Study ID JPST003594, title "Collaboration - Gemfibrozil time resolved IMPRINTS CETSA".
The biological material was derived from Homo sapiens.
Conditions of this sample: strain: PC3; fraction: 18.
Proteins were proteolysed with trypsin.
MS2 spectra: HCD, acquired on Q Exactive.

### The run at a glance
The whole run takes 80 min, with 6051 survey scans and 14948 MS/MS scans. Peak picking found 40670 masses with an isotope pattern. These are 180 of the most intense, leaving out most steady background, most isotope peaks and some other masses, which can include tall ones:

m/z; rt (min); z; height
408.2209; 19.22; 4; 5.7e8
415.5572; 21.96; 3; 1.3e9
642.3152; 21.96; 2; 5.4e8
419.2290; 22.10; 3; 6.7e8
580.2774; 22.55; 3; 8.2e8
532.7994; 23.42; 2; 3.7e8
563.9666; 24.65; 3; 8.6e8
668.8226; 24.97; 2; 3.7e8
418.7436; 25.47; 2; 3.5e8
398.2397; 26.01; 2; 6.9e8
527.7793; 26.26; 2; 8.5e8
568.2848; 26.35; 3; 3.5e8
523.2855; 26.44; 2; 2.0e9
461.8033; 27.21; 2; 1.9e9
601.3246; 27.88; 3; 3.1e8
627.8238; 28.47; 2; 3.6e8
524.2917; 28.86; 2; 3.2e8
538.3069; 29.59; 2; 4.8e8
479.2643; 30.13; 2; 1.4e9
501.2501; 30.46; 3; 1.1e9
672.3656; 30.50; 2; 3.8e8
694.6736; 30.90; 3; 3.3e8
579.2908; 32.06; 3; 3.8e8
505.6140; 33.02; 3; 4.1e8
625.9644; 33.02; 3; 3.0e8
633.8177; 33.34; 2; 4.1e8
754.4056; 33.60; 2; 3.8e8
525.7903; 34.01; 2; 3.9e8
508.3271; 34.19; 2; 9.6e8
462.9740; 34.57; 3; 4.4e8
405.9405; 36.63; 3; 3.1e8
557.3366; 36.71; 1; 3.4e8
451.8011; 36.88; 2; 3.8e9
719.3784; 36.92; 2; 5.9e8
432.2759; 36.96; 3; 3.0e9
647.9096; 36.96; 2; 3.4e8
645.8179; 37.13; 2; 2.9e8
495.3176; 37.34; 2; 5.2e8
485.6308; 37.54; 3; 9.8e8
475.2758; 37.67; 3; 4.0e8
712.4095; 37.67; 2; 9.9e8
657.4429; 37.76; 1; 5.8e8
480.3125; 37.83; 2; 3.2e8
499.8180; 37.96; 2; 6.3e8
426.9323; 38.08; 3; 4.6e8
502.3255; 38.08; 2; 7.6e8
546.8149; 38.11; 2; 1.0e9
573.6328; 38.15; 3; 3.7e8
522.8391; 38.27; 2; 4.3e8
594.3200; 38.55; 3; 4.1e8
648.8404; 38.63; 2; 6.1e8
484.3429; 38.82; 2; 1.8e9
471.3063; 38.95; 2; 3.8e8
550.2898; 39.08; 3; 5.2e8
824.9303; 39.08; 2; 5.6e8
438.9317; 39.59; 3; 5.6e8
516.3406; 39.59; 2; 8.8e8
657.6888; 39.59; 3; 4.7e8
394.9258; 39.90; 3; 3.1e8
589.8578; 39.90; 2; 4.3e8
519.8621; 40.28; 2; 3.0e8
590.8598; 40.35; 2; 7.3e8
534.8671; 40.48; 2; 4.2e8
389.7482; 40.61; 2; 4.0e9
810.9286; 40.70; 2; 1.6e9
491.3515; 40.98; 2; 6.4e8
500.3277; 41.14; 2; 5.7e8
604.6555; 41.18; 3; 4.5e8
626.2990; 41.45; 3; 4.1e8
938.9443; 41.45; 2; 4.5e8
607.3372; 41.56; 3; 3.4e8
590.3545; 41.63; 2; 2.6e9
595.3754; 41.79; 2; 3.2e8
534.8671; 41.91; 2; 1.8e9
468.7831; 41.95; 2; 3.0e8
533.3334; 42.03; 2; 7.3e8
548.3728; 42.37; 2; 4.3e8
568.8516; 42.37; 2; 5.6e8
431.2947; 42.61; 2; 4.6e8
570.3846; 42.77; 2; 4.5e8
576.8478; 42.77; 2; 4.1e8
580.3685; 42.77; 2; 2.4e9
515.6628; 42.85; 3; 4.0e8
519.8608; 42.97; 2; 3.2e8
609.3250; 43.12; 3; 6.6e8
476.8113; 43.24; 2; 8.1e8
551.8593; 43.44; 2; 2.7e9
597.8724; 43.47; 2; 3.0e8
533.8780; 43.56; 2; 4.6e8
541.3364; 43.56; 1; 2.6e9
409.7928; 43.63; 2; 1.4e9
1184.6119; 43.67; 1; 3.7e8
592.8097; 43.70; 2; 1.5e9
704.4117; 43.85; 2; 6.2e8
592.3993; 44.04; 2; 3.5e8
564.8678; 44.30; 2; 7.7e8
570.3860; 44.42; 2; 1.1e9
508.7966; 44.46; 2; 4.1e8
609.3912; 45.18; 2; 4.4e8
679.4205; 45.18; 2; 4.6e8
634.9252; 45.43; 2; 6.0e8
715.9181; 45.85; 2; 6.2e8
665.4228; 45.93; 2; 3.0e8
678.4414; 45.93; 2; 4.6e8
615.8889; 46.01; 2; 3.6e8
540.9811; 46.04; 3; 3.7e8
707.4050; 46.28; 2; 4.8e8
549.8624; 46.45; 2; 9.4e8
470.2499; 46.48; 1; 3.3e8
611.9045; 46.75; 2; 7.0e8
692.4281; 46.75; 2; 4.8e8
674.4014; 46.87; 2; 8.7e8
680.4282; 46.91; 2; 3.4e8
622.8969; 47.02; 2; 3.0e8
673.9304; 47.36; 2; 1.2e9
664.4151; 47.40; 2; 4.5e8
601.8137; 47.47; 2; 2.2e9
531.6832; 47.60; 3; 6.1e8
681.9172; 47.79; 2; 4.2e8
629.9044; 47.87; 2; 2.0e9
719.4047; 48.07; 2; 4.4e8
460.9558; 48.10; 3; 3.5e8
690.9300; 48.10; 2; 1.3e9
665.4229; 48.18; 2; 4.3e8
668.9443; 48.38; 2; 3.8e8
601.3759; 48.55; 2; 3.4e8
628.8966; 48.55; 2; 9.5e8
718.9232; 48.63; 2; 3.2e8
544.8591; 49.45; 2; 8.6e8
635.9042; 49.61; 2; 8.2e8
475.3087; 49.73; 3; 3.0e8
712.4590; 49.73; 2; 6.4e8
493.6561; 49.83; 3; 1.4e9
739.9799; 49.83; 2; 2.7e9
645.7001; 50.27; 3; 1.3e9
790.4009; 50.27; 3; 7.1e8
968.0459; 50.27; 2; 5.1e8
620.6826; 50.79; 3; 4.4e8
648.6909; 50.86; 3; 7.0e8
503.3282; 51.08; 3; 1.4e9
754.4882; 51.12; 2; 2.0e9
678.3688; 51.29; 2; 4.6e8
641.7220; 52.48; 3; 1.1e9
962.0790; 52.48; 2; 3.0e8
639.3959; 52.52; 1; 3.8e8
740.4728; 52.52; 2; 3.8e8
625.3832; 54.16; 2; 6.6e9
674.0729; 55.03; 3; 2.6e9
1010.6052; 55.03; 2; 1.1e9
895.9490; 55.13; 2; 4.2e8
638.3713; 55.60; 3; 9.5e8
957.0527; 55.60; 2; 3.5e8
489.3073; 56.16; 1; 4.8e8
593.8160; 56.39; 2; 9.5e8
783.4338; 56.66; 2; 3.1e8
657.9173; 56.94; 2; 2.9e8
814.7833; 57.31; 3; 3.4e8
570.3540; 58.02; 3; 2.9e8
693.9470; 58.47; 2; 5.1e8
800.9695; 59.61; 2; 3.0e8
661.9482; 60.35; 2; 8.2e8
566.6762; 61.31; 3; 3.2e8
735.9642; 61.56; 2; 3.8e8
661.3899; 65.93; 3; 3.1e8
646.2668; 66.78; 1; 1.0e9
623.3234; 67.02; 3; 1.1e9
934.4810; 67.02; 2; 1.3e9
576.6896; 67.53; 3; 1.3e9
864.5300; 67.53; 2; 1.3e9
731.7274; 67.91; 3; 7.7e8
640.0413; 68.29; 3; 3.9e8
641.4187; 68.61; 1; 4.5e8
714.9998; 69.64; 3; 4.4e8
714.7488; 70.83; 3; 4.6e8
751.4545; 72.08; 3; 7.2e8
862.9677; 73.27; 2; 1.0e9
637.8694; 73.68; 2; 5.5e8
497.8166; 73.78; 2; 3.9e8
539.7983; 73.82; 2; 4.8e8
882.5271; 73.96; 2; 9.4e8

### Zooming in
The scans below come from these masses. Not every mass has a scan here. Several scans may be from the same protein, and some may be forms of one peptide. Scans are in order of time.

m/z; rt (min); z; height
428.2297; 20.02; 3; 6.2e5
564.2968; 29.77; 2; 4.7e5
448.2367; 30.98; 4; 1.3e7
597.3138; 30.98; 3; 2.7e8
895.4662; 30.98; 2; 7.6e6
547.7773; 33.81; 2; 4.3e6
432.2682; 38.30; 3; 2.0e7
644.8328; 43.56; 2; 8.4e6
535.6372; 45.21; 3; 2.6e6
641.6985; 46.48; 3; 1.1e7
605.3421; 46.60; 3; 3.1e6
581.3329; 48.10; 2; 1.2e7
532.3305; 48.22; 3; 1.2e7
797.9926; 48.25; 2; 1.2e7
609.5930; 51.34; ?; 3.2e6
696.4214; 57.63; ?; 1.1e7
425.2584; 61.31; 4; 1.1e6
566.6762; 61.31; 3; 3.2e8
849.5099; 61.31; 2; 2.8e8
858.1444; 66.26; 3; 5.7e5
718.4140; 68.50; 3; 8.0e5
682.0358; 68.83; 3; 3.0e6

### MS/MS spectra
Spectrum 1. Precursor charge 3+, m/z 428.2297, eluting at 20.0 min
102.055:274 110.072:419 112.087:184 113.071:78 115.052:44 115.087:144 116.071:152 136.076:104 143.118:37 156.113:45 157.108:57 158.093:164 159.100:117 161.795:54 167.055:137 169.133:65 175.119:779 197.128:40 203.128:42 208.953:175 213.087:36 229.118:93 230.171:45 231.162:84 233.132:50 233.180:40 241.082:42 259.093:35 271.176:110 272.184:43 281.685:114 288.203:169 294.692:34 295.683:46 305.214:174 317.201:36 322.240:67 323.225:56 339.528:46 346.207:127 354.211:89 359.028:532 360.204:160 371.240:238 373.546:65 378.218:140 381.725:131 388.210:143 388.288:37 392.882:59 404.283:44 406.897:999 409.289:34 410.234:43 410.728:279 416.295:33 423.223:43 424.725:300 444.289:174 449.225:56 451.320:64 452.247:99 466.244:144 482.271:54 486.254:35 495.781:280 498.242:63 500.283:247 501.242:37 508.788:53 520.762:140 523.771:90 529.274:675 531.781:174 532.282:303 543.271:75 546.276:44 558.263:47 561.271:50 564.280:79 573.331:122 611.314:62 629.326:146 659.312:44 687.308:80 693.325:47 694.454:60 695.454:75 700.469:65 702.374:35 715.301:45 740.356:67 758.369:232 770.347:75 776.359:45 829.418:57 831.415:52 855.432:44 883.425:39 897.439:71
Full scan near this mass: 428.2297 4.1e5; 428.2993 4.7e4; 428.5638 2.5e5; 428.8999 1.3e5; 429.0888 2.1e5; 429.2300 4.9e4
Candidates, best first:
  [+304.2071]-REEEM[+15.9949]IR: almost certain, 99%
From: Paraspeckle component 1 (PSPC1, Q8WXF1)
Identified fragments: 102.055 (immonium E), 112.087 (immonium R-NH3), 157.108 (y1-H2O), 158.093 (y1-NH3), 175.119 (y1), 231.162 (b1^2), 271.176 (y2-NH3), 288.203 (y2), 295.683 (b2^2), 305.214 (intact tag), 360.204 (b3^2), 371.240 (y3-CH4SO), 406.897 (p-CH4SO^3), 424.725 (b4^2), 498.242 (b5^2), 500.283 (y4-CH4SO), 546.276 (y4-H2O), 564.280 (y4), 573.331 (b2-NH3), 629.326 (y5-CH4SO), 693.325 (y5), 702.374 (b3-NH3), 758.369 (y6-CH4SO), 831.415 (b4-NH3)

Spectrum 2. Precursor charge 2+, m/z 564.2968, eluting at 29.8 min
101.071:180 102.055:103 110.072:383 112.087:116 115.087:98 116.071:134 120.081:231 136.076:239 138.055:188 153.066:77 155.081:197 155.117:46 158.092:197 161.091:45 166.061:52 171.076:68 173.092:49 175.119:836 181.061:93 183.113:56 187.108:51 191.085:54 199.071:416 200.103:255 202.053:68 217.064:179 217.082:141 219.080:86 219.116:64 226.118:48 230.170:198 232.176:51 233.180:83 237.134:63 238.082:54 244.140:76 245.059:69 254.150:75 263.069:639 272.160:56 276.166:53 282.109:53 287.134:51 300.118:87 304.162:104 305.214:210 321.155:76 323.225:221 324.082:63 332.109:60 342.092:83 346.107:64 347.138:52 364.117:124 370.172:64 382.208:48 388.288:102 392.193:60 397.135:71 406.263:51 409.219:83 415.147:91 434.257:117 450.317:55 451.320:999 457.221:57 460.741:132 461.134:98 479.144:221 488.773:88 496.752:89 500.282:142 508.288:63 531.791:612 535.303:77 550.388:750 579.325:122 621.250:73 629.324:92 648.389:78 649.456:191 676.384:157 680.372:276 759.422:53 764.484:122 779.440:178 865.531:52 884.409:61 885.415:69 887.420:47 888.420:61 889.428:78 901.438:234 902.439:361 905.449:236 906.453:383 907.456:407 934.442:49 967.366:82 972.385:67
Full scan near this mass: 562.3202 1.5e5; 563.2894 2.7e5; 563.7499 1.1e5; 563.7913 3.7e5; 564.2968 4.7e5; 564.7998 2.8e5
Candidates, best first:
  M[+15.9949]DTDVVK[+304.2071]: highly likely, 90%
From: Ubiquitin-conjugating enzyme E2 H (UBE2H, P62256)
Identified fragments: 199.071 (b2-CH4SO), 245.059 (b2-H2O), 263.069 (b2), 300.118 (b3-CH4SO), 305.214 (intact tag), 332.109 (int. DTD), 346.107 (b3-H2O), 364.117 (b3), 415.147 (b4-CH4SO), 451.320 (y1), 461.134 (b4-H2O), 479.144 (b4), 550.388 (y2), 649.456 (y3), 764.484 (y4), 865.531 (y5)

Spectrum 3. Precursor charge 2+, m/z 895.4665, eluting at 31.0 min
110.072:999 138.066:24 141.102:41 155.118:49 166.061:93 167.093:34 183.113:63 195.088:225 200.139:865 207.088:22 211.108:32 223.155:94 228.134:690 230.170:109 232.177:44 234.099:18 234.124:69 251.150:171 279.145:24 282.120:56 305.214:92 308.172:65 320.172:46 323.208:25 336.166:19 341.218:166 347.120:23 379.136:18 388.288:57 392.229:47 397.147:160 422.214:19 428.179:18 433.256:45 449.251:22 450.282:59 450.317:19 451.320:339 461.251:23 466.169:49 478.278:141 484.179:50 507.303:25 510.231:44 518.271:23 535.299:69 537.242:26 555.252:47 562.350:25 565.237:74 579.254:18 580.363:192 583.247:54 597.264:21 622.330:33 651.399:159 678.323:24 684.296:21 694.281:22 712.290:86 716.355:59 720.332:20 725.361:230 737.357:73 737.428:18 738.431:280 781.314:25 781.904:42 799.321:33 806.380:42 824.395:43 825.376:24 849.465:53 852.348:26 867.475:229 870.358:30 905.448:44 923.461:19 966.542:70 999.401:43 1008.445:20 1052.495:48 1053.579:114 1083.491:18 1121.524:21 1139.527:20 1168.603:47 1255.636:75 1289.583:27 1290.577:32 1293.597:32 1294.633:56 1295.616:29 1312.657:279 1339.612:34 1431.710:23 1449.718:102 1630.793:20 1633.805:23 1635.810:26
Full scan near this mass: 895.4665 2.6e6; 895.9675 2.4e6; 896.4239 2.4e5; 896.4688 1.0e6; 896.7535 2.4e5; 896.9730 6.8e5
Candidates, best first:
  NIIHGSDSVESAEK[+304.2071]: almost certain, 99%
From: Nucleoside diphosphate kinase A (NME1, P15531)
Identified fragments: 110.072 (immonium H), 167.093 (int. HG-CO), 195.088 (int. HG), 200.139 (a2), 211.108 (b2-NH3), 223.155 (int. IH-CO), 228.134 (b2), 251.150 (int. IH), 282.120 (int. HGS), 305.214 (intact tag), 308.172 (int. IHG), 323.208 (b3-H2O), 341.218 (b3), 347.120 (int. GSDS), 397.147 (int. HGSD), 450.282 (a4), 451.320 (y1), 461.251 (b4-NH3), 478.278 (b4), 507.303 (a5), 518.271 (b5-NH3), 535.299 (b5), 562.350 (y2-H2O), 580.363 (y2), 622.330 (b6), 651.399 (y3), 716.355 (y11-H2O^2), 720.332 (b7-NH3), 725.361 (y11^2), 737.357 (b7), 738.431 (y4), 781.904 (y12^2), 806.380 (b8-H2O), 824.395 (b8), 849.465 (y5-H2O), 867.475 (y5), 905.448 (b9-H2O), 923.461 (b9), 966.542 (y6), 1052.495 (b10), 1053.579 (y7), 1121.524 (b11-H2O), 1139.527 (b11), 1168.603 (y8), 1255.636 (y9), 1294.633 (y10-H2O), 1312.657 (y10), 1339.612 (b13), 1431.710 (y11-H2O), 1449.718 (y11)

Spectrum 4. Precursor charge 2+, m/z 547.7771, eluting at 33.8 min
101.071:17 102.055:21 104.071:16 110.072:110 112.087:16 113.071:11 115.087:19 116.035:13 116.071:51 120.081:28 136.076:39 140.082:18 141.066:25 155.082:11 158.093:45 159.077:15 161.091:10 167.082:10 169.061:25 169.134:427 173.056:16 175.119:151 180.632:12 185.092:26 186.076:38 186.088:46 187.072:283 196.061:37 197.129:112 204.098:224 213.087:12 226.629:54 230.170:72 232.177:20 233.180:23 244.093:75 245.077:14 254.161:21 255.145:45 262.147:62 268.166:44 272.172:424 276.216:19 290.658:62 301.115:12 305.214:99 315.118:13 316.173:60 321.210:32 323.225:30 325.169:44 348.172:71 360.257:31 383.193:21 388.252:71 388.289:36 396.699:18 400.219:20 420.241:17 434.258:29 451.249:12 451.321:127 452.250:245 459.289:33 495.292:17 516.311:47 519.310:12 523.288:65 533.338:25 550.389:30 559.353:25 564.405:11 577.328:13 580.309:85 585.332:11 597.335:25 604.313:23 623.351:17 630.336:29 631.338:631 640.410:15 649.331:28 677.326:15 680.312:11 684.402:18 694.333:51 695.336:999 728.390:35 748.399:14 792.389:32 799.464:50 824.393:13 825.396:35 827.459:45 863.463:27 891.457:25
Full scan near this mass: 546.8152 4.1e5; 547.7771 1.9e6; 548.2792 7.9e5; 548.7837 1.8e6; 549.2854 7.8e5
Candidates, best first:
  [+304.2071]-M[+15.9949]AGDPVAN: almost certain, 99%
From: Serine/threonine-protein phosphatase 2A 65 kDa regulatory subunit A alpha isoform (PPP2R1A, P30153)
Identified fragments: 116.035 (y1-NH3), 186.088 (y2-H2O), 187.072 (y2-NH3), 204.098 (y2), 244.093 (int. AGD), 268.166 (int. PVA), 305.214 (intact tag), 383.193 (y4-NH3), 400.219 (y4), 452.250 (b1), 459.289 (b2-CH4SO), 495.292 (a2), 516.311 (b3-CH4SO), 523.288 (b2), 580.309 (b3), 631.338 (b4-CH4SO), 677.326 (b4-H2O), 695.336 (b4), 728.390 (b5-CH4SO), 792.389 (b5), 827.459 (b6-CH4SO), 863.463 (a6), 891.457 (b6)

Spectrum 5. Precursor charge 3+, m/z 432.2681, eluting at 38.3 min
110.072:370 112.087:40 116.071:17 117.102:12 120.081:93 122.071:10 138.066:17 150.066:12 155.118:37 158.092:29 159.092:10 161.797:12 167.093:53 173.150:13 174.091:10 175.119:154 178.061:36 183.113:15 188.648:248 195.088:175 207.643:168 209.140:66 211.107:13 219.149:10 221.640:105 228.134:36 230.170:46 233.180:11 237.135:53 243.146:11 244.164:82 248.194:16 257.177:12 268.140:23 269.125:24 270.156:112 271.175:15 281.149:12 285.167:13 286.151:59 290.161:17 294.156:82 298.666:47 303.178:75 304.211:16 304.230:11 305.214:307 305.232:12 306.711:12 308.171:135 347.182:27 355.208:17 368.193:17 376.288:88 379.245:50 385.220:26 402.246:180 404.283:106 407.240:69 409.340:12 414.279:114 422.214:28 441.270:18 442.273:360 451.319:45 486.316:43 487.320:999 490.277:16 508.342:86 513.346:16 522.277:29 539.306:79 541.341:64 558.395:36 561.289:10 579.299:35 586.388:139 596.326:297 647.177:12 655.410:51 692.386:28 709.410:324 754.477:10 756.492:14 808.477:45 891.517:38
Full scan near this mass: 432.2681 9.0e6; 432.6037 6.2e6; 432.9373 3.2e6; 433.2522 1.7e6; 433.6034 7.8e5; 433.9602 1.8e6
Candidates, best first:
  [+304.2071]-VT[-18.0106]VLGHVQR: highly likely, 90%
From: ATP-dependent 6-phosphofructokinase, liver type (PFKL, P17858) (or a close relative)
Identified fragments: 110.072 (immonium H), 112.087 (immonium R-NH3), 155.118 (int. T[-18.0106]V-CO), 158.092 (y1-NH3), 167.093 (int. GH-CO), 175.119 (y1), 183.113 (int. T[-18.0106]V), 195.088 (int. GH), 209.140 (int. HV-CO), 228.134 (int. VQ), 237.135 (int. HV), 270.156 (y4^2), 285.167 (y2-H2O), 286.151 (y2-NH3), 294.156 (int. GHV), 298.666 (y5^2), 303.178 (y2), 305.214 (intact tag), 308.171 (int. LGH), 355.208 (y6^2), 376.288 (a1), 385.220 (y3-NH3), 402.246 (y3), 404.283 (b1), 407.240 (int. VLGH), 422.214 (int. GHVQ), 487.320 (b2), 522.277 (y4-NH3), 539.306 (y4), 558.395 (a3), 579.299 (y5-NH3), 586.388 (b3), 596.326 (y5), 692.386 (y6-NH3), 709.410 (y6), 756.492 (b5), 808.477 (y7), 891.517 (y8)

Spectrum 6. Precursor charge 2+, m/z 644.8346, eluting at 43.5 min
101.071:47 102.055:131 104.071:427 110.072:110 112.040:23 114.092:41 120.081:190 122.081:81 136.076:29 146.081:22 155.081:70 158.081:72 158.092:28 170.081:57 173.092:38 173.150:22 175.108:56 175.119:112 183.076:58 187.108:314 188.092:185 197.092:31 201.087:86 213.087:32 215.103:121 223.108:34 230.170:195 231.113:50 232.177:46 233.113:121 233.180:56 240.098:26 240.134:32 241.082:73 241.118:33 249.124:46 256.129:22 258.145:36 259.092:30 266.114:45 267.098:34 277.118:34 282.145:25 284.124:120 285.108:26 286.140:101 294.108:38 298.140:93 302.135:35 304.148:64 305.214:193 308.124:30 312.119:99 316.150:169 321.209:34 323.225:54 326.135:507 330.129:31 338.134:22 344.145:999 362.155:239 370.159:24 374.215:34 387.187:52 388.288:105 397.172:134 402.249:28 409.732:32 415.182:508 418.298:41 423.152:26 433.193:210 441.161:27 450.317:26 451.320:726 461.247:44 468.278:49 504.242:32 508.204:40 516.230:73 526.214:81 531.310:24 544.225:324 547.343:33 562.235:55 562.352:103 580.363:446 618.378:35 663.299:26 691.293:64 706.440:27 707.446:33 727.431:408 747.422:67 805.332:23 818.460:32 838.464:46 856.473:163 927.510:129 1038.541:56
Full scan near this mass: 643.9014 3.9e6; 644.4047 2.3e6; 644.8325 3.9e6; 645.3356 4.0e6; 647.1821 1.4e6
Candidates, best first: unidentified

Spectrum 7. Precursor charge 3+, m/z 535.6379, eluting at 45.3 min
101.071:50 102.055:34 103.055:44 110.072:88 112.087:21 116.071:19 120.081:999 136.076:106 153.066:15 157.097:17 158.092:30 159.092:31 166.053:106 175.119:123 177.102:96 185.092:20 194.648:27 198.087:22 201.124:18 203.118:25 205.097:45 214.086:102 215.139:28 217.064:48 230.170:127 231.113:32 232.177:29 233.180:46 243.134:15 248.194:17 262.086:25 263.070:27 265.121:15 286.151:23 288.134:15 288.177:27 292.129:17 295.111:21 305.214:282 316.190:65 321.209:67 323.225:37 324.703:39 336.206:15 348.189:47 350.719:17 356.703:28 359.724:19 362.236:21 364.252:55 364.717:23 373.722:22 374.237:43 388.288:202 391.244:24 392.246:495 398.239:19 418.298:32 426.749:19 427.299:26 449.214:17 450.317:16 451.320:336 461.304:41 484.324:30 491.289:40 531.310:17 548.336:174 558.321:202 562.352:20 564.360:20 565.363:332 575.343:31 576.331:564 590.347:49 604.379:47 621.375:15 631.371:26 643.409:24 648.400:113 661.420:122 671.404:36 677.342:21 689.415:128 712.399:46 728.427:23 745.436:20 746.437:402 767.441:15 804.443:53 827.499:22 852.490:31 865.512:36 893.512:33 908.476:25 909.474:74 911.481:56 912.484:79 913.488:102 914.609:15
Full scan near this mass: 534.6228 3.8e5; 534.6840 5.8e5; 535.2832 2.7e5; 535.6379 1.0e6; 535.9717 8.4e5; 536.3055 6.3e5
Candidates, best first:
  [+304.2071]-SPSIGFM[+15.9949]NK[+304.2071]: almost certain, 99%
From: Ubiquitin-conjugating enzyme E2 H (UBE2H, P62256)
Identified fragments: 120.081 (immonium F), 157.097 (int. PS-CO), 177.102 (int. GF-CO), 185.092 (int. PS), 201.124 (int. SI), 205.097 (int. GF), 262.086 (int. M[+15.9949]N), 295.111 (int. FM[+15.9949]), 305.214 (intact tag), 324.703 (y3-CH4SO^2), 348.189 (y3-NH3^2), 356.703 (y3^2), 364.252 (a1), 392.246 (b1), 451.320 (y1), 461.304 (a2), 548.336 (a3), 558.321 (b3-H2O), 565.363 (y2), 576.331 (b3), 648.400 (y3-CH4SO), 661.420 (a4), 671.404 (b4-H2O), 689.415 (b4), 712.399 (y3), 728.427 (b5-H2O), 746.437 (b5), 852.490 (y5-CH4SO), 865.512 (a6), 893.512 (b6)

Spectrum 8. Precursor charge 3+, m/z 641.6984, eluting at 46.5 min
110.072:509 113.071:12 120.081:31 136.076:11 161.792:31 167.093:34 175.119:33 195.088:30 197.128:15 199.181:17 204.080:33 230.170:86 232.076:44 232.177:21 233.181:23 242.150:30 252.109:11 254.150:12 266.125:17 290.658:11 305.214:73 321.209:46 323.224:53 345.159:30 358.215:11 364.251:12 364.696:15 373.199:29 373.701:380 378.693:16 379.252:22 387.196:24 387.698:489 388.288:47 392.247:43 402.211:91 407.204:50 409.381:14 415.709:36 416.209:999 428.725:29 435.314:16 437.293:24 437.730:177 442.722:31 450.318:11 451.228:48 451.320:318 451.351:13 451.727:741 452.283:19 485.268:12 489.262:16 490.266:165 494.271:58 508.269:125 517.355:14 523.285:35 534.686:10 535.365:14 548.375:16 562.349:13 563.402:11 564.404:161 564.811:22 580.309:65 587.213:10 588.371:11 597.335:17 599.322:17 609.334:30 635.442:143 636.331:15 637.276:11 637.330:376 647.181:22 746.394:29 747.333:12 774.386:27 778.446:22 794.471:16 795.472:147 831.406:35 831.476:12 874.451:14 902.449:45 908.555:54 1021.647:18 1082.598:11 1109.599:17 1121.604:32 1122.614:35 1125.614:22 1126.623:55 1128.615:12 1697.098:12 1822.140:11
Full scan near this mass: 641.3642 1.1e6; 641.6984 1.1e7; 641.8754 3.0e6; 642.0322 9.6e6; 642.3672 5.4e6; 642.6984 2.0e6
Candidates, best first:
  [+304.2071]-SMGGHGALIC[+57.0215]ALK[+304.2071]: almost certain, 99%
From: S-formylglutathione hydrolase (ESD, P10768)
Identified fragments: 110.072 (immonium H), 167.093 (int. GH-CO), 195.088 (int. GH), 204.080 (int. C[+57.0215]A-CO), 232.076 (int. C[+57.0215]A), 242.150 (int. GAL), 252.109 (int. GGH), 266.125 (int. HGA), 305.214 (intact tag), 345.159 (int. IC[+57.0215]A), 364.251 (a1), 378.693 (b5-H2O^2), 387.698 (b5^2), 392.247 (b1), 407.204 (b6-H2O^2), 416.209 (b6^2), 442.722 (b7-H2O^2), 451.320 (y1), 451.727 (b7^2), 508.269 (b8^2), 523.285 (b2), 564.404 (y2), 564.811 (b9^2), 580.309 (b3), 609.334 (a4), 635.442 (y3), 637.330 (b4), 746.394 (a5), 774.386 (b5), 778.446 (y4-NH3), 795.472 (y4), 831.406 (b6), 874.451 (a7), 902.449 (b7), 908.555 (y5), 1021.647 (y6), 1128.615 (b9)

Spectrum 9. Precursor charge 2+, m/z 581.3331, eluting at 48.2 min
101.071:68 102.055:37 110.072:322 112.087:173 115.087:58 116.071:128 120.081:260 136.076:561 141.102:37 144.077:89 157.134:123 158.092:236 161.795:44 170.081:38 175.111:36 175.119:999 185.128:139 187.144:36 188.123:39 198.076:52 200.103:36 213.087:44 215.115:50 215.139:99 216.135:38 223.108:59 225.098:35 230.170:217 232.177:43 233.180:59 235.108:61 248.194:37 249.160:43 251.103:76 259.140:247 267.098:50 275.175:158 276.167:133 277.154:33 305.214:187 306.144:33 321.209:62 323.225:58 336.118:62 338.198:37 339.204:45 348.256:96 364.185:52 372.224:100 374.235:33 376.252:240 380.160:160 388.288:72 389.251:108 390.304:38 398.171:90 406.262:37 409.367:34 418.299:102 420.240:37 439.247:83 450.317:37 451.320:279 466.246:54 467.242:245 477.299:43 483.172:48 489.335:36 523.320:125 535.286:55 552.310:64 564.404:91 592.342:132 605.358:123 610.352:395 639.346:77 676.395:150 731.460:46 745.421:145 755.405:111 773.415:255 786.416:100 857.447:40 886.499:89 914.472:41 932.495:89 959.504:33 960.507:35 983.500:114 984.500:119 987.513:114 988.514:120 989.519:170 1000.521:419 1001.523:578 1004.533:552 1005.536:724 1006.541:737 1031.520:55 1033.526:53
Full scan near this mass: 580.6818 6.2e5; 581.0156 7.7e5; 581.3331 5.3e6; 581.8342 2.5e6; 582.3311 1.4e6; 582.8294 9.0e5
Candidates, best first:
  [+304.2071]-AFSYLTR: almost certain, 99%
From: EPM2A-interacting protein 1 (EPM2AIP1, Q7L775)
Identified fragments: 112.087 (immonium R-NH3), 120.081 (immonium F), 136.076 (immonium Y), 158.092 (y1-NH3), 175.119 (y1), 259.140 (y2-NH3), 276.167 (y2), 305.214 (intact tag), 348.256 (a1), 364.185 (int. SYL), 372.224 (y3-NH3), 376.252 (b1), 380.160 (int. FSY-H2O), 389.251 (y3), 398.171 (int. FSY), 523.320 (b2), 535.286 (y4-NH3), 552.310 (y4), 592.342 (b3-H2O), 610.352 (b3), 639.346 (y5), 745.421 (a4), 755.405 (b4-H2O), 773.415 (b4), 786.416 (y6), 886.499 (b5)

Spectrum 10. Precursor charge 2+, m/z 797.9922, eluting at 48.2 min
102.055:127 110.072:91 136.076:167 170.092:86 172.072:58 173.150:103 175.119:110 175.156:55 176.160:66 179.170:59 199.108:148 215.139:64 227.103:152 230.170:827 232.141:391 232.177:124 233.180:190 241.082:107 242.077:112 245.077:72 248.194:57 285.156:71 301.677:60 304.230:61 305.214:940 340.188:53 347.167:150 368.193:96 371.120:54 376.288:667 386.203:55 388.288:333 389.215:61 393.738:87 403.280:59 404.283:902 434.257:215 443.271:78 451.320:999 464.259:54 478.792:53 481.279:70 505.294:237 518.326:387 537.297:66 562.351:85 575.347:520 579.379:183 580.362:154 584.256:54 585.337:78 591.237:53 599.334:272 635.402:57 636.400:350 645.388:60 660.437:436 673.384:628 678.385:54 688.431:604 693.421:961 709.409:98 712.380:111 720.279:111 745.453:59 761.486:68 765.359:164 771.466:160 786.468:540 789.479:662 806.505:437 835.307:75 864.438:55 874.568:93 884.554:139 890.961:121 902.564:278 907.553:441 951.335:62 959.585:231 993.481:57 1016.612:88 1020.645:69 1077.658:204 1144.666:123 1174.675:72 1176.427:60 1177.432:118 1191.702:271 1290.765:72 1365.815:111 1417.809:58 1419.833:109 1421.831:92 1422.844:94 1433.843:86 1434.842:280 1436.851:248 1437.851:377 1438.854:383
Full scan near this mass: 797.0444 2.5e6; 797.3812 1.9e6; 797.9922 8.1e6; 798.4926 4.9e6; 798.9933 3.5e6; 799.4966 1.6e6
Candidates, best first:
  [+304.2071]-VNGLTLGGQK[+304.2071]: almost certain, 99%
From: Profilin-1 (PFN1, P07737)
Identified fragments: 172.072 (int. NG), 215.139 (int. LT), 285.156 (int. NGL), 305.214 (intact tag), 376.288 (a1), 386.203 (int. NGLT), 404.283 (b1), 451.320 (y1), 518.326 (b2), 562.351 (y2-NH3), 575.347 (b3), 579.379 (y2), 636.400 (y3), 660.437 (a4), 688.431 (b4), 693.421 (y4), 761.486 (a5), 771.466 (b5-H2O), 789.479 (b5), 806.505 (y5), 874.568 (a6), 884.554 (b6-H2O), 902.564 (b6), 907.553 (y6), 959.585 (b7), 1016.612 (b8), 1020.645 (y7), 1077.658 (y8), 1144.666 (b9), 1174.675 (y9-NH3), 1191.702 (y9)

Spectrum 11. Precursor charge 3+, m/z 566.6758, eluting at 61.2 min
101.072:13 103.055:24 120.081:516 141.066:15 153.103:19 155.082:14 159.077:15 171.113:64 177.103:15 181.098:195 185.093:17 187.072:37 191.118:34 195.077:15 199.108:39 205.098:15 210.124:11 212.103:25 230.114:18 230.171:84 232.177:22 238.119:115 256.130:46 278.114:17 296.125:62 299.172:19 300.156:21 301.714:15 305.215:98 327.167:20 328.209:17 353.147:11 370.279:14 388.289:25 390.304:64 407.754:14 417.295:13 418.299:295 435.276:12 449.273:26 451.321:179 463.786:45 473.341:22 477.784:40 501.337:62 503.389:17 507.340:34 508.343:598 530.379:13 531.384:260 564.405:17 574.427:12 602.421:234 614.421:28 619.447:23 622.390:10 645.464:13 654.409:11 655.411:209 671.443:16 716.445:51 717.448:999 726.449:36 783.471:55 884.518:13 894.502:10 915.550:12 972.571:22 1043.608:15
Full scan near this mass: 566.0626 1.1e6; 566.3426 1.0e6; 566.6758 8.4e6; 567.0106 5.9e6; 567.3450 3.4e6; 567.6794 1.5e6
Candidates, best first:
  [+304.2071]-LLADPTGAFGK[+304.2071]: almost certain, 99%
From: Peroxiredoxin-5, mitochondrial (PRDX5, P30044)
Identified fragments: 120.081 (immonium F), 141.066 (int. TG-H2O), 159.077 (int. TG), 171.113 (int. PT-CO), 177.103 (int. FG-CO), 181.098 (int. PT-H2O), 187.072 (int. AD), 199.108 (int. PT), 205.098 (int. FG), 212.103 (int. TGA-H2O), 230.114 (int. TGA), 238.119 (int. PTG-H2O), 256.130 (int. PTG), 300.156 (int. LAD), 305.215 (intact tag), 327.167 (int. PTGA), 328.209 (y3^2), 390.304 (a1), 418.299 (b1), 451.321 (y1), 503.389 (a2), 508.343 (y2), 531.384 (b2), 574.427 (a3), 602.421 (b3), 655.411 (y3), 717.448 (b4), 726.449 (y4), 783.471 (y5), 884.518 (y6), 915.550 (b6), 972.571 (b7), 1043.608 (b8)

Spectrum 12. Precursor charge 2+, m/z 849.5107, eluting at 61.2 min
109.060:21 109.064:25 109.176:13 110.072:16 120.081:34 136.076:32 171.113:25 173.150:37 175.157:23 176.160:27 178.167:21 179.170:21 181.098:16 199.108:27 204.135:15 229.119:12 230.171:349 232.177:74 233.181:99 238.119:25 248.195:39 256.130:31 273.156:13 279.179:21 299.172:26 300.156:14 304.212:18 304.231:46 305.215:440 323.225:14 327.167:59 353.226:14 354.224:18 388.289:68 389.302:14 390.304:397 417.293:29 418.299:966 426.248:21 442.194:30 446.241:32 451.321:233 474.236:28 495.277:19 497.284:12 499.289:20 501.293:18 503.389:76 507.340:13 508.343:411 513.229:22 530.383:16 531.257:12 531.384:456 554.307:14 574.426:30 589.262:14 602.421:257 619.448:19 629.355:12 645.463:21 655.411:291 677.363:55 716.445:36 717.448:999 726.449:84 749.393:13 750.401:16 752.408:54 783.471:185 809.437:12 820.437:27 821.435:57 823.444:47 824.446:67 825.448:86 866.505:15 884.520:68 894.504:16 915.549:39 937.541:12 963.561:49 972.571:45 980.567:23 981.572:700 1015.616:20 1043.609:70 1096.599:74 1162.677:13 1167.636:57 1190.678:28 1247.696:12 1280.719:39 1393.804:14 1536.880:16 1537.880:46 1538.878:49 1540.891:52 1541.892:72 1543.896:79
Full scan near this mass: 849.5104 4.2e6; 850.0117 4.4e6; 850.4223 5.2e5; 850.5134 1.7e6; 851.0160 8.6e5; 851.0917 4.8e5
Same neutral mass as scan 11, at another charge and at about the same time. Shared peaks include that scan's b7, b8, y1, y2, y3, y4, y5 and y6.
Candidates, best first:
  [+304.2071]-LLADPTGAFGK[+304.2071]: almost certain, 99%
From: Peroxiredoxin-5, mitochondrial (PRDX5, P30044)
Identified fragments: 120.081 (immonium F), 171.113 (int. PT-CO), 181.098 (int. PT-H2O), 199.108 (int. PT), 238.119 (int. PTG-H2O), 256.130 (int. PTG), 300.156 (int. LAD), 305.215 (intact tag), 327.167 (int. PTGA), 390.304 (a1), 418.299 (b1), 451.321 (y1), 474.236 (int. PTGAF), 503.389 (a2), 508.343 (y2), 531.257 (int. PTGAFG), 531.384 (b2), 574.426 (a3), 602.421 (b3), 655.411 (y3), 717.448 (b4), 726.449 (y4), 783.471 (y5), 866.505 (y6-H2O), 884.520 (y6), 915.549 (b6), 963.561 (y7-H2O), 972.571 (b7), 981.572 (y7), 1015.616 (a8), 1043.609 (b8), 1096.599 (y8), 1162.677 (a9), 1167.636 (y9), 1190.678 (b9), 1247.696 (b10), 1280.719 (y10)

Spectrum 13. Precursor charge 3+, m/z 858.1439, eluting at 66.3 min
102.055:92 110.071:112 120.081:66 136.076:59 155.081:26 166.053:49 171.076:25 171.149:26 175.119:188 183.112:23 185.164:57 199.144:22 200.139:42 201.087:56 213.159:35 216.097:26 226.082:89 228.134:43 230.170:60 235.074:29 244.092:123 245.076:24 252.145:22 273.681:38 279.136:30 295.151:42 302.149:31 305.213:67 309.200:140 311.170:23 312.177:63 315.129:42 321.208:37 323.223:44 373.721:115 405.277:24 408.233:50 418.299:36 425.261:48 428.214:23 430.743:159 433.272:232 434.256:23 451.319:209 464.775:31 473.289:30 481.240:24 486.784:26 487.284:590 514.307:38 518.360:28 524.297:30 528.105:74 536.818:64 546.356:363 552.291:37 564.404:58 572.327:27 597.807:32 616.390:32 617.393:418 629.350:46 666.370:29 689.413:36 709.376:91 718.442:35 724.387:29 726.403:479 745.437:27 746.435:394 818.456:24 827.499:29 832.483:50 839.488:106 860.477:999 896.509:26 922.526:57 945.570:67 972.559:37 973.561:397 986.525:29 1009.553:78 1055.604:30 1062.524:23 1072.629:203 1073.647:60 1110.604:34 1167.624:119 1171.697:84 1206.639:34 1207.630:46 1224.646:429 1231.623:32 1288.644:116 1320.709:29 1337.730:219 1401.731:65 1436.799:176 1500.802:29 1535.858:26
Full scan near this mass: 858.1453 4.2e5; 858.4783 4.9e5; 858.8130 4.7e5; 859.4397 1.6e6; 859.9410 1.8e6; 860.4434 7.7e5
Candidates, best first:
  [+304.2071]-QLAENLVVIGGTSM[+15.9949]LPGFLHR: almost certain, 99%
From: Actin-related protein 10 (ACTR10, Q9NZ32)
Identified fragments: 102.055 (immonium E), 110.071 (immonium H), 120.081 (immonium F), 155.081 (int. PG), 171.149 (int. VV-CO), 175.119 (y1), 185.164 (int. LV-CO), 199.144 (int. VV), 200.139 (int. NL-CO), 201.087 (int. AE), 213.159 (int. LV), 216.097 (int. GGT), 226.082 (int. EN-H2O), 228.134 (int. NL), 235.074 (int. SM[+15.9949]), 244.092 (int. EN), 295.151 (y2-NH3), 302.149 (int. PGF), 305.213 (intact tag), 312.177 (y2), 315.129 (int. AEN), 405.277 (a1), 408.233 (y3-NH3), 425.261 (y3), 428.214 (int. LAEN), 433.272 (b1), 518.360 (a2), 546.356 (b2), 552.291 (int. PGFLH), 572.327 (y4), 617.393 (b3), 629.350 (y5), 709.376 (y6-NH3), 718.442 (a4), 726.403 (y6), 746.435 (b4), 832.483 (a5), 839.488 (y7), 860.477 (b5), 922.526 (y8-CH4SO), 945.570 (a6), 973.561 (b6), 986.525 (y8), 1009.553 (y9-CH4SO), 1055.604 (b7-NH3), 1072.629 (b7), 1110.604 (y10-CH4SO), 1167.624 (y11-CH4SO), 1171.697 (b8), 1224.646 (y12-CH4SO), 1231.623 (y11), 1288.644 (y12), 1337.730 (y13-CH4SO), 1401.731 (y13), 1436.799 (y14-CH4SO), 1500.802 (y14), 1535.858 (y15-CH4SO)

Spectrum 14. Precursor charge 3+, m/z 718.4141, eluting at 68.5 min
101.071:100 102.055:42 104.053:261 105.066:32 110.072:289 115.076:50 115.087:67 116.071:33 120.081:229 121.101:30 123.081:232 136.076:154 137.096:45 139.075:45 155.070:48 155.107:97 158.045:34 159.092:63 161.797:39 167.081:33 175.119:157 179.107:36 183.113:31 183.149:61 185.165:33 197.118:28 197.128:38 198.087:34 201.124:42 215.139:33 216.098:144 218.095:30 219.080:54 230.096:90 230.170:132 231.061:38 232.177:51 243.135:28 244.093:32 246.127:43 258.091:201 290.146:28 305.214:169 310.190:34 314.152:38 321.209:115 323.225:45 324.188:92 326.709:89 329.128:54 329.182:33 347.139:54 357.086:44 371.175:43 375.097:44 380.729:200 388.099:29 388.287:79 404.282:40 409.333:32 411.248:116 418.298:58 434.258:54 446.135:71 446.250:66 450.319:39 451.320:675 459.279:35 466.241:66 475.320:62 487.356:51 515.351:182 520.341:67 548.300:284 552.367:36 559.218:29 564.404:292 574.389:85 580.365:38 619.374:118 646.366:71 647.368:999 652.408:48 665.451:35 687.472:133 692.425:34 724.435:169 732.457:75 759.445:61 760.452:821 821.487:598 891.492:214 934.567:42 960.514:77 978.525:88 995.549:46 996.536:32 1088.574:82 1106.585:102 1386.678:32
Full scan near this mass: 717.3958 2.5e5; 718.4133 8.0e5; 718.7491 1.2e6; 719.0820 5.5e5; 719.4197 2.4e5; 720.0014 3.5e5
Candidates, best first:
  [+304.2071]-ENVIMSQILPC[+57.0215]IK[+304.2071]: almost certain, 99%
From: Serine/threonine-protein phosphatase 2A 65 kDa regulatory subunit A alpha isoform (PPP2R1A, P30153)
Identified fragments: 101.071 (immonium Q), 102.055 (immonium E), 104.053 (immonium M), 198.087 (int. SQ-H2O), 216.098 (int. SQ), 219.080 (int. MS), 230.096 (int. PC[+57.0215]-CO), 258.091 (int. PC[+57.0215]), 305.214 (intact tag), 329.128 (int. MSQ-H2O), 329.182 (int. SQI), 347.139 (int. MSQ), 371.175 (int. LPC[+57.0215]), 411.248 (y4^2), 434.258 (b1), 451.320 (y1), 459.279 (y5-NH3^2), 548.300 (b2), 564.404 (y2), 619.374 (a3), 647.368 (b3), 724.435 (y3), 732.457 (a4), 760.452 (b4), 821.487 (y4), 891.492 (b5), 934.567 (y5), 960.514 (b6-H2O), 978.525 (b6), 1088.574 (b7-H2O), 1106.585 (b7)

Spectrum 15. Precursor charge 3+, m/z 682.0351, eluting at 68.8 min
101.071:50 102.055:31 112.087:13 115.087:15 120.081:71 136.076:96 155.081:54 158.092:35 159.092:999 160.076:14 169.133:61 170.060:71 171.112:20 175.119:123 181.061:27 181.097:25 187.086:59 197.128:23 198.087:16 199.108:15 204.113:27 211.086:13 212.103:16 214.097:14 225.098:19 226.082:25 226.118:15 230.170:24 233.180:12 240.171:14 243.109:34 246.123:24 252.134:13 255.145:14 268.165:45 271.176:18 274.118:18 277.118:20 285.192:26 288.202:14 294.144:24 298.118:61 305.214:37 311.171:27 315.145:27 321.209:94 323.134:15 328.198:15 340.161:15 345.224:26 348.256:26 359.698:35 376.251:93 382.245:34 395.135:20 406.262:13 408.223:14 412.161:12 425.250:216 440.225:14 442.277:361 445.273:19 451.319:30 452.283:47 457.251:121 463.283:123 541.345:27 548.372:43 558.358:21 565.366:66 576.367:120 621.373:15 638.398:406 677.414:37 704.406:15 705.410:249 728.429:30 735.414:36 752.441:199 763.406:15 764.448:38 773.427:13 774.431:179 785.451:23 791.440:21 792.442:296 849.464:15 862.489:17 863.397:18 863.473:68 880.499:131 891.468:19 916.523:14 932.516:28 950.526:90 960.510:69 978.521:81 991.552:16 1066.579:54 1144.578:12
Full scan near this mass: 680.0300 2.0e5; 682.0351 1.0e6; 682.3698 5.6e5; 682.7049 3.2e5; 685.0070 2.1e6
Candidates, best first:
  [+304.2071]-ASLESWWQNPVPGLR: almost certain, 99%
From: 2'-5'-oligoadenylate synthase 3 (OAS3, Q9Y6K5)
Identified fragments: 101.071 (immonium Q), 102.055 (immonium E), 112.087 (immonium R-NH3), 155.081 (int. PG), 158.092 (y1-NH3), 159.092 (immonium W), 169.133 (int. PV-CO), 171.112 (int. GL), 175.119 (y1), 197.128 (int. PV), 212.103 (int. NP), 243.109 (int. QN), 246.123 (int. SW-CO), 268.165 (int. PGL), 271.176 (y5^2), 274.118 (int. SW), 288.202 (y2), 305.214 (intact tag), 311.171 (int. NPV), 315.145 (int. WQ), 328.198 (y3-NH3), 340.161 (int. QNP), 345.224 (y3), 348.256 (a1), 376.251 (b1), 408.223 (int. NPVP), 425.250 (y4-NH3), 442.277 (y4), 445.273 (b2-H2O), 463.283 (b2), 541.345 (y5), 548.372 (a3), 558.358 (b3-H2O), 576.367 (b3), 621.373 (y6-NH3), 638.398 (y6), 677.414 (a4), 705.410 (b4), 735.414 (y7-NH3), 752.441 (y7), 764.448 (a5), 774.431 (b5-H2O), 792.442 (b5), 863.473 (y8-NH3), 880.499 (y8), 950.526 (a6), 960.510 (b6-H2O), 978.521 (b6), 1066.579 (y9)

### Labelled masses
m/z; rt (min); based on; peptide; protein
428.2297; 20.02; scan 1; [+304.2071]-REEEM[+15.9949]IR; PSPC1
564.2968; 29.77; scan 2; M[+15.9949]DTDVVK[+304.2071]; UBE2H
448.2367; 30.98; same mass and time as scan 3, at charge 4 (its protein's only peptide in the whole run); NIIHGSDSVESAEK[+304.2071]; NME1 (rests on one peptide)
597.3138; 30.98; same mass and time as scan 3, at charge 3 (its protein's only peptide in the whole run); NIIHGSDSVESAEK[+304.2071]; NME1 (rests on one peptide)
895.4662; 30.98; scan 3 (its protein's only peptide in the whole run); NIIHGSDSVESAEK[+304.2071]; NME1 (rests on one peptide)
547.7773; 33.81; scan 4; [+304.2071]-M[+15.9949]AGDPVAN; PPP2R1A
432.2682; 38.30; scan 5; [+304.2071]-VT[-18.0106]VLGHVQR; PFKL (or a close relative)
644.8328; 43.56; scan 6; unassigned; -
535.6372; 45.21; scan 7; [+304.2071]-SPSIGFM[+15.9949]NK[+304.2071]; UBE2H
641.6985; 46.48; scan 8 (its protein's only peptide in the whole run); [+304.2071]-SMGGHGALIC[+57.0215]ALK[+304.2071]; ESD (rests on one peptide)
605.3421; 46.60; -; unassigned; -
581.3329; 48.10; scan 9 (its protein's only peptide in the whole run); [+304.2071]-AFSYLTR; EPM2AIP1 (rests on one peptide)
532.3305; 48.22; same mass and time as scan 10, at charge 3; [+304.2071]-VNGLTLGGQK[+304.2071]; PFN1
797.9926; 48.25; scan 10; [+304.2071]-VNGLTLGGQK[+304.2071]; PFN1
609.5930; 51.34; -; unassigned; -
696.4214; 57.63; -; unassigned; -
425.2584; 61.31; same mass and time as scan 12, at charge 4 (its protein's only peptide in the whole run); [+304.2071]-LLADPTGAFGK[+304.2071]; PRDX5 (rests on one peptide)
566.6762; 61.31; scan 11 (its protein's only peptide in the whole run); [+304.2071]-LLADPTGAFGK[+304.2071]; PRDX5 (rests on one peptide)
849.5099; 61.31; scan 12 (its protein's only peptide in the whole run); [+304.2071]-LLADPTGAFGK[+304.2071]; PRDX5 (rests on one peptide)
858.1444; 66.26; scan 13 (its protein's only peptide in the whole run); [+304.2071]-QLAENLVVIGGTSM[+15.9949]LPGFLHR; ACTR10 (rests on one peptide)
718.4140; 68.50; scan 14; [+304.2071]-ENVIMSQILPC[+57.0215]IK[+304.2071]; PPP2R1A
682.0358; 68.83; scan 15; [+304.2071]-ASLESWWQNPVPGLR; OAS3

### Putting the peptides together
- Scans 2 and 7: 2 peptides of Ubiquitin-conjugating enzyme E2 H (UBE2H, P62256). These scans cover residues 11-17 and 65-73 of its 183 residues.
- Scans 4 and 14: 2 peptides of Serine/threonine-protein phosphatase 2A 65 kDa regulatory subunit A alpha isoform (PPP2R1A, P30153). These scans cover residues 319-331 and 528-535 of its 589 residues.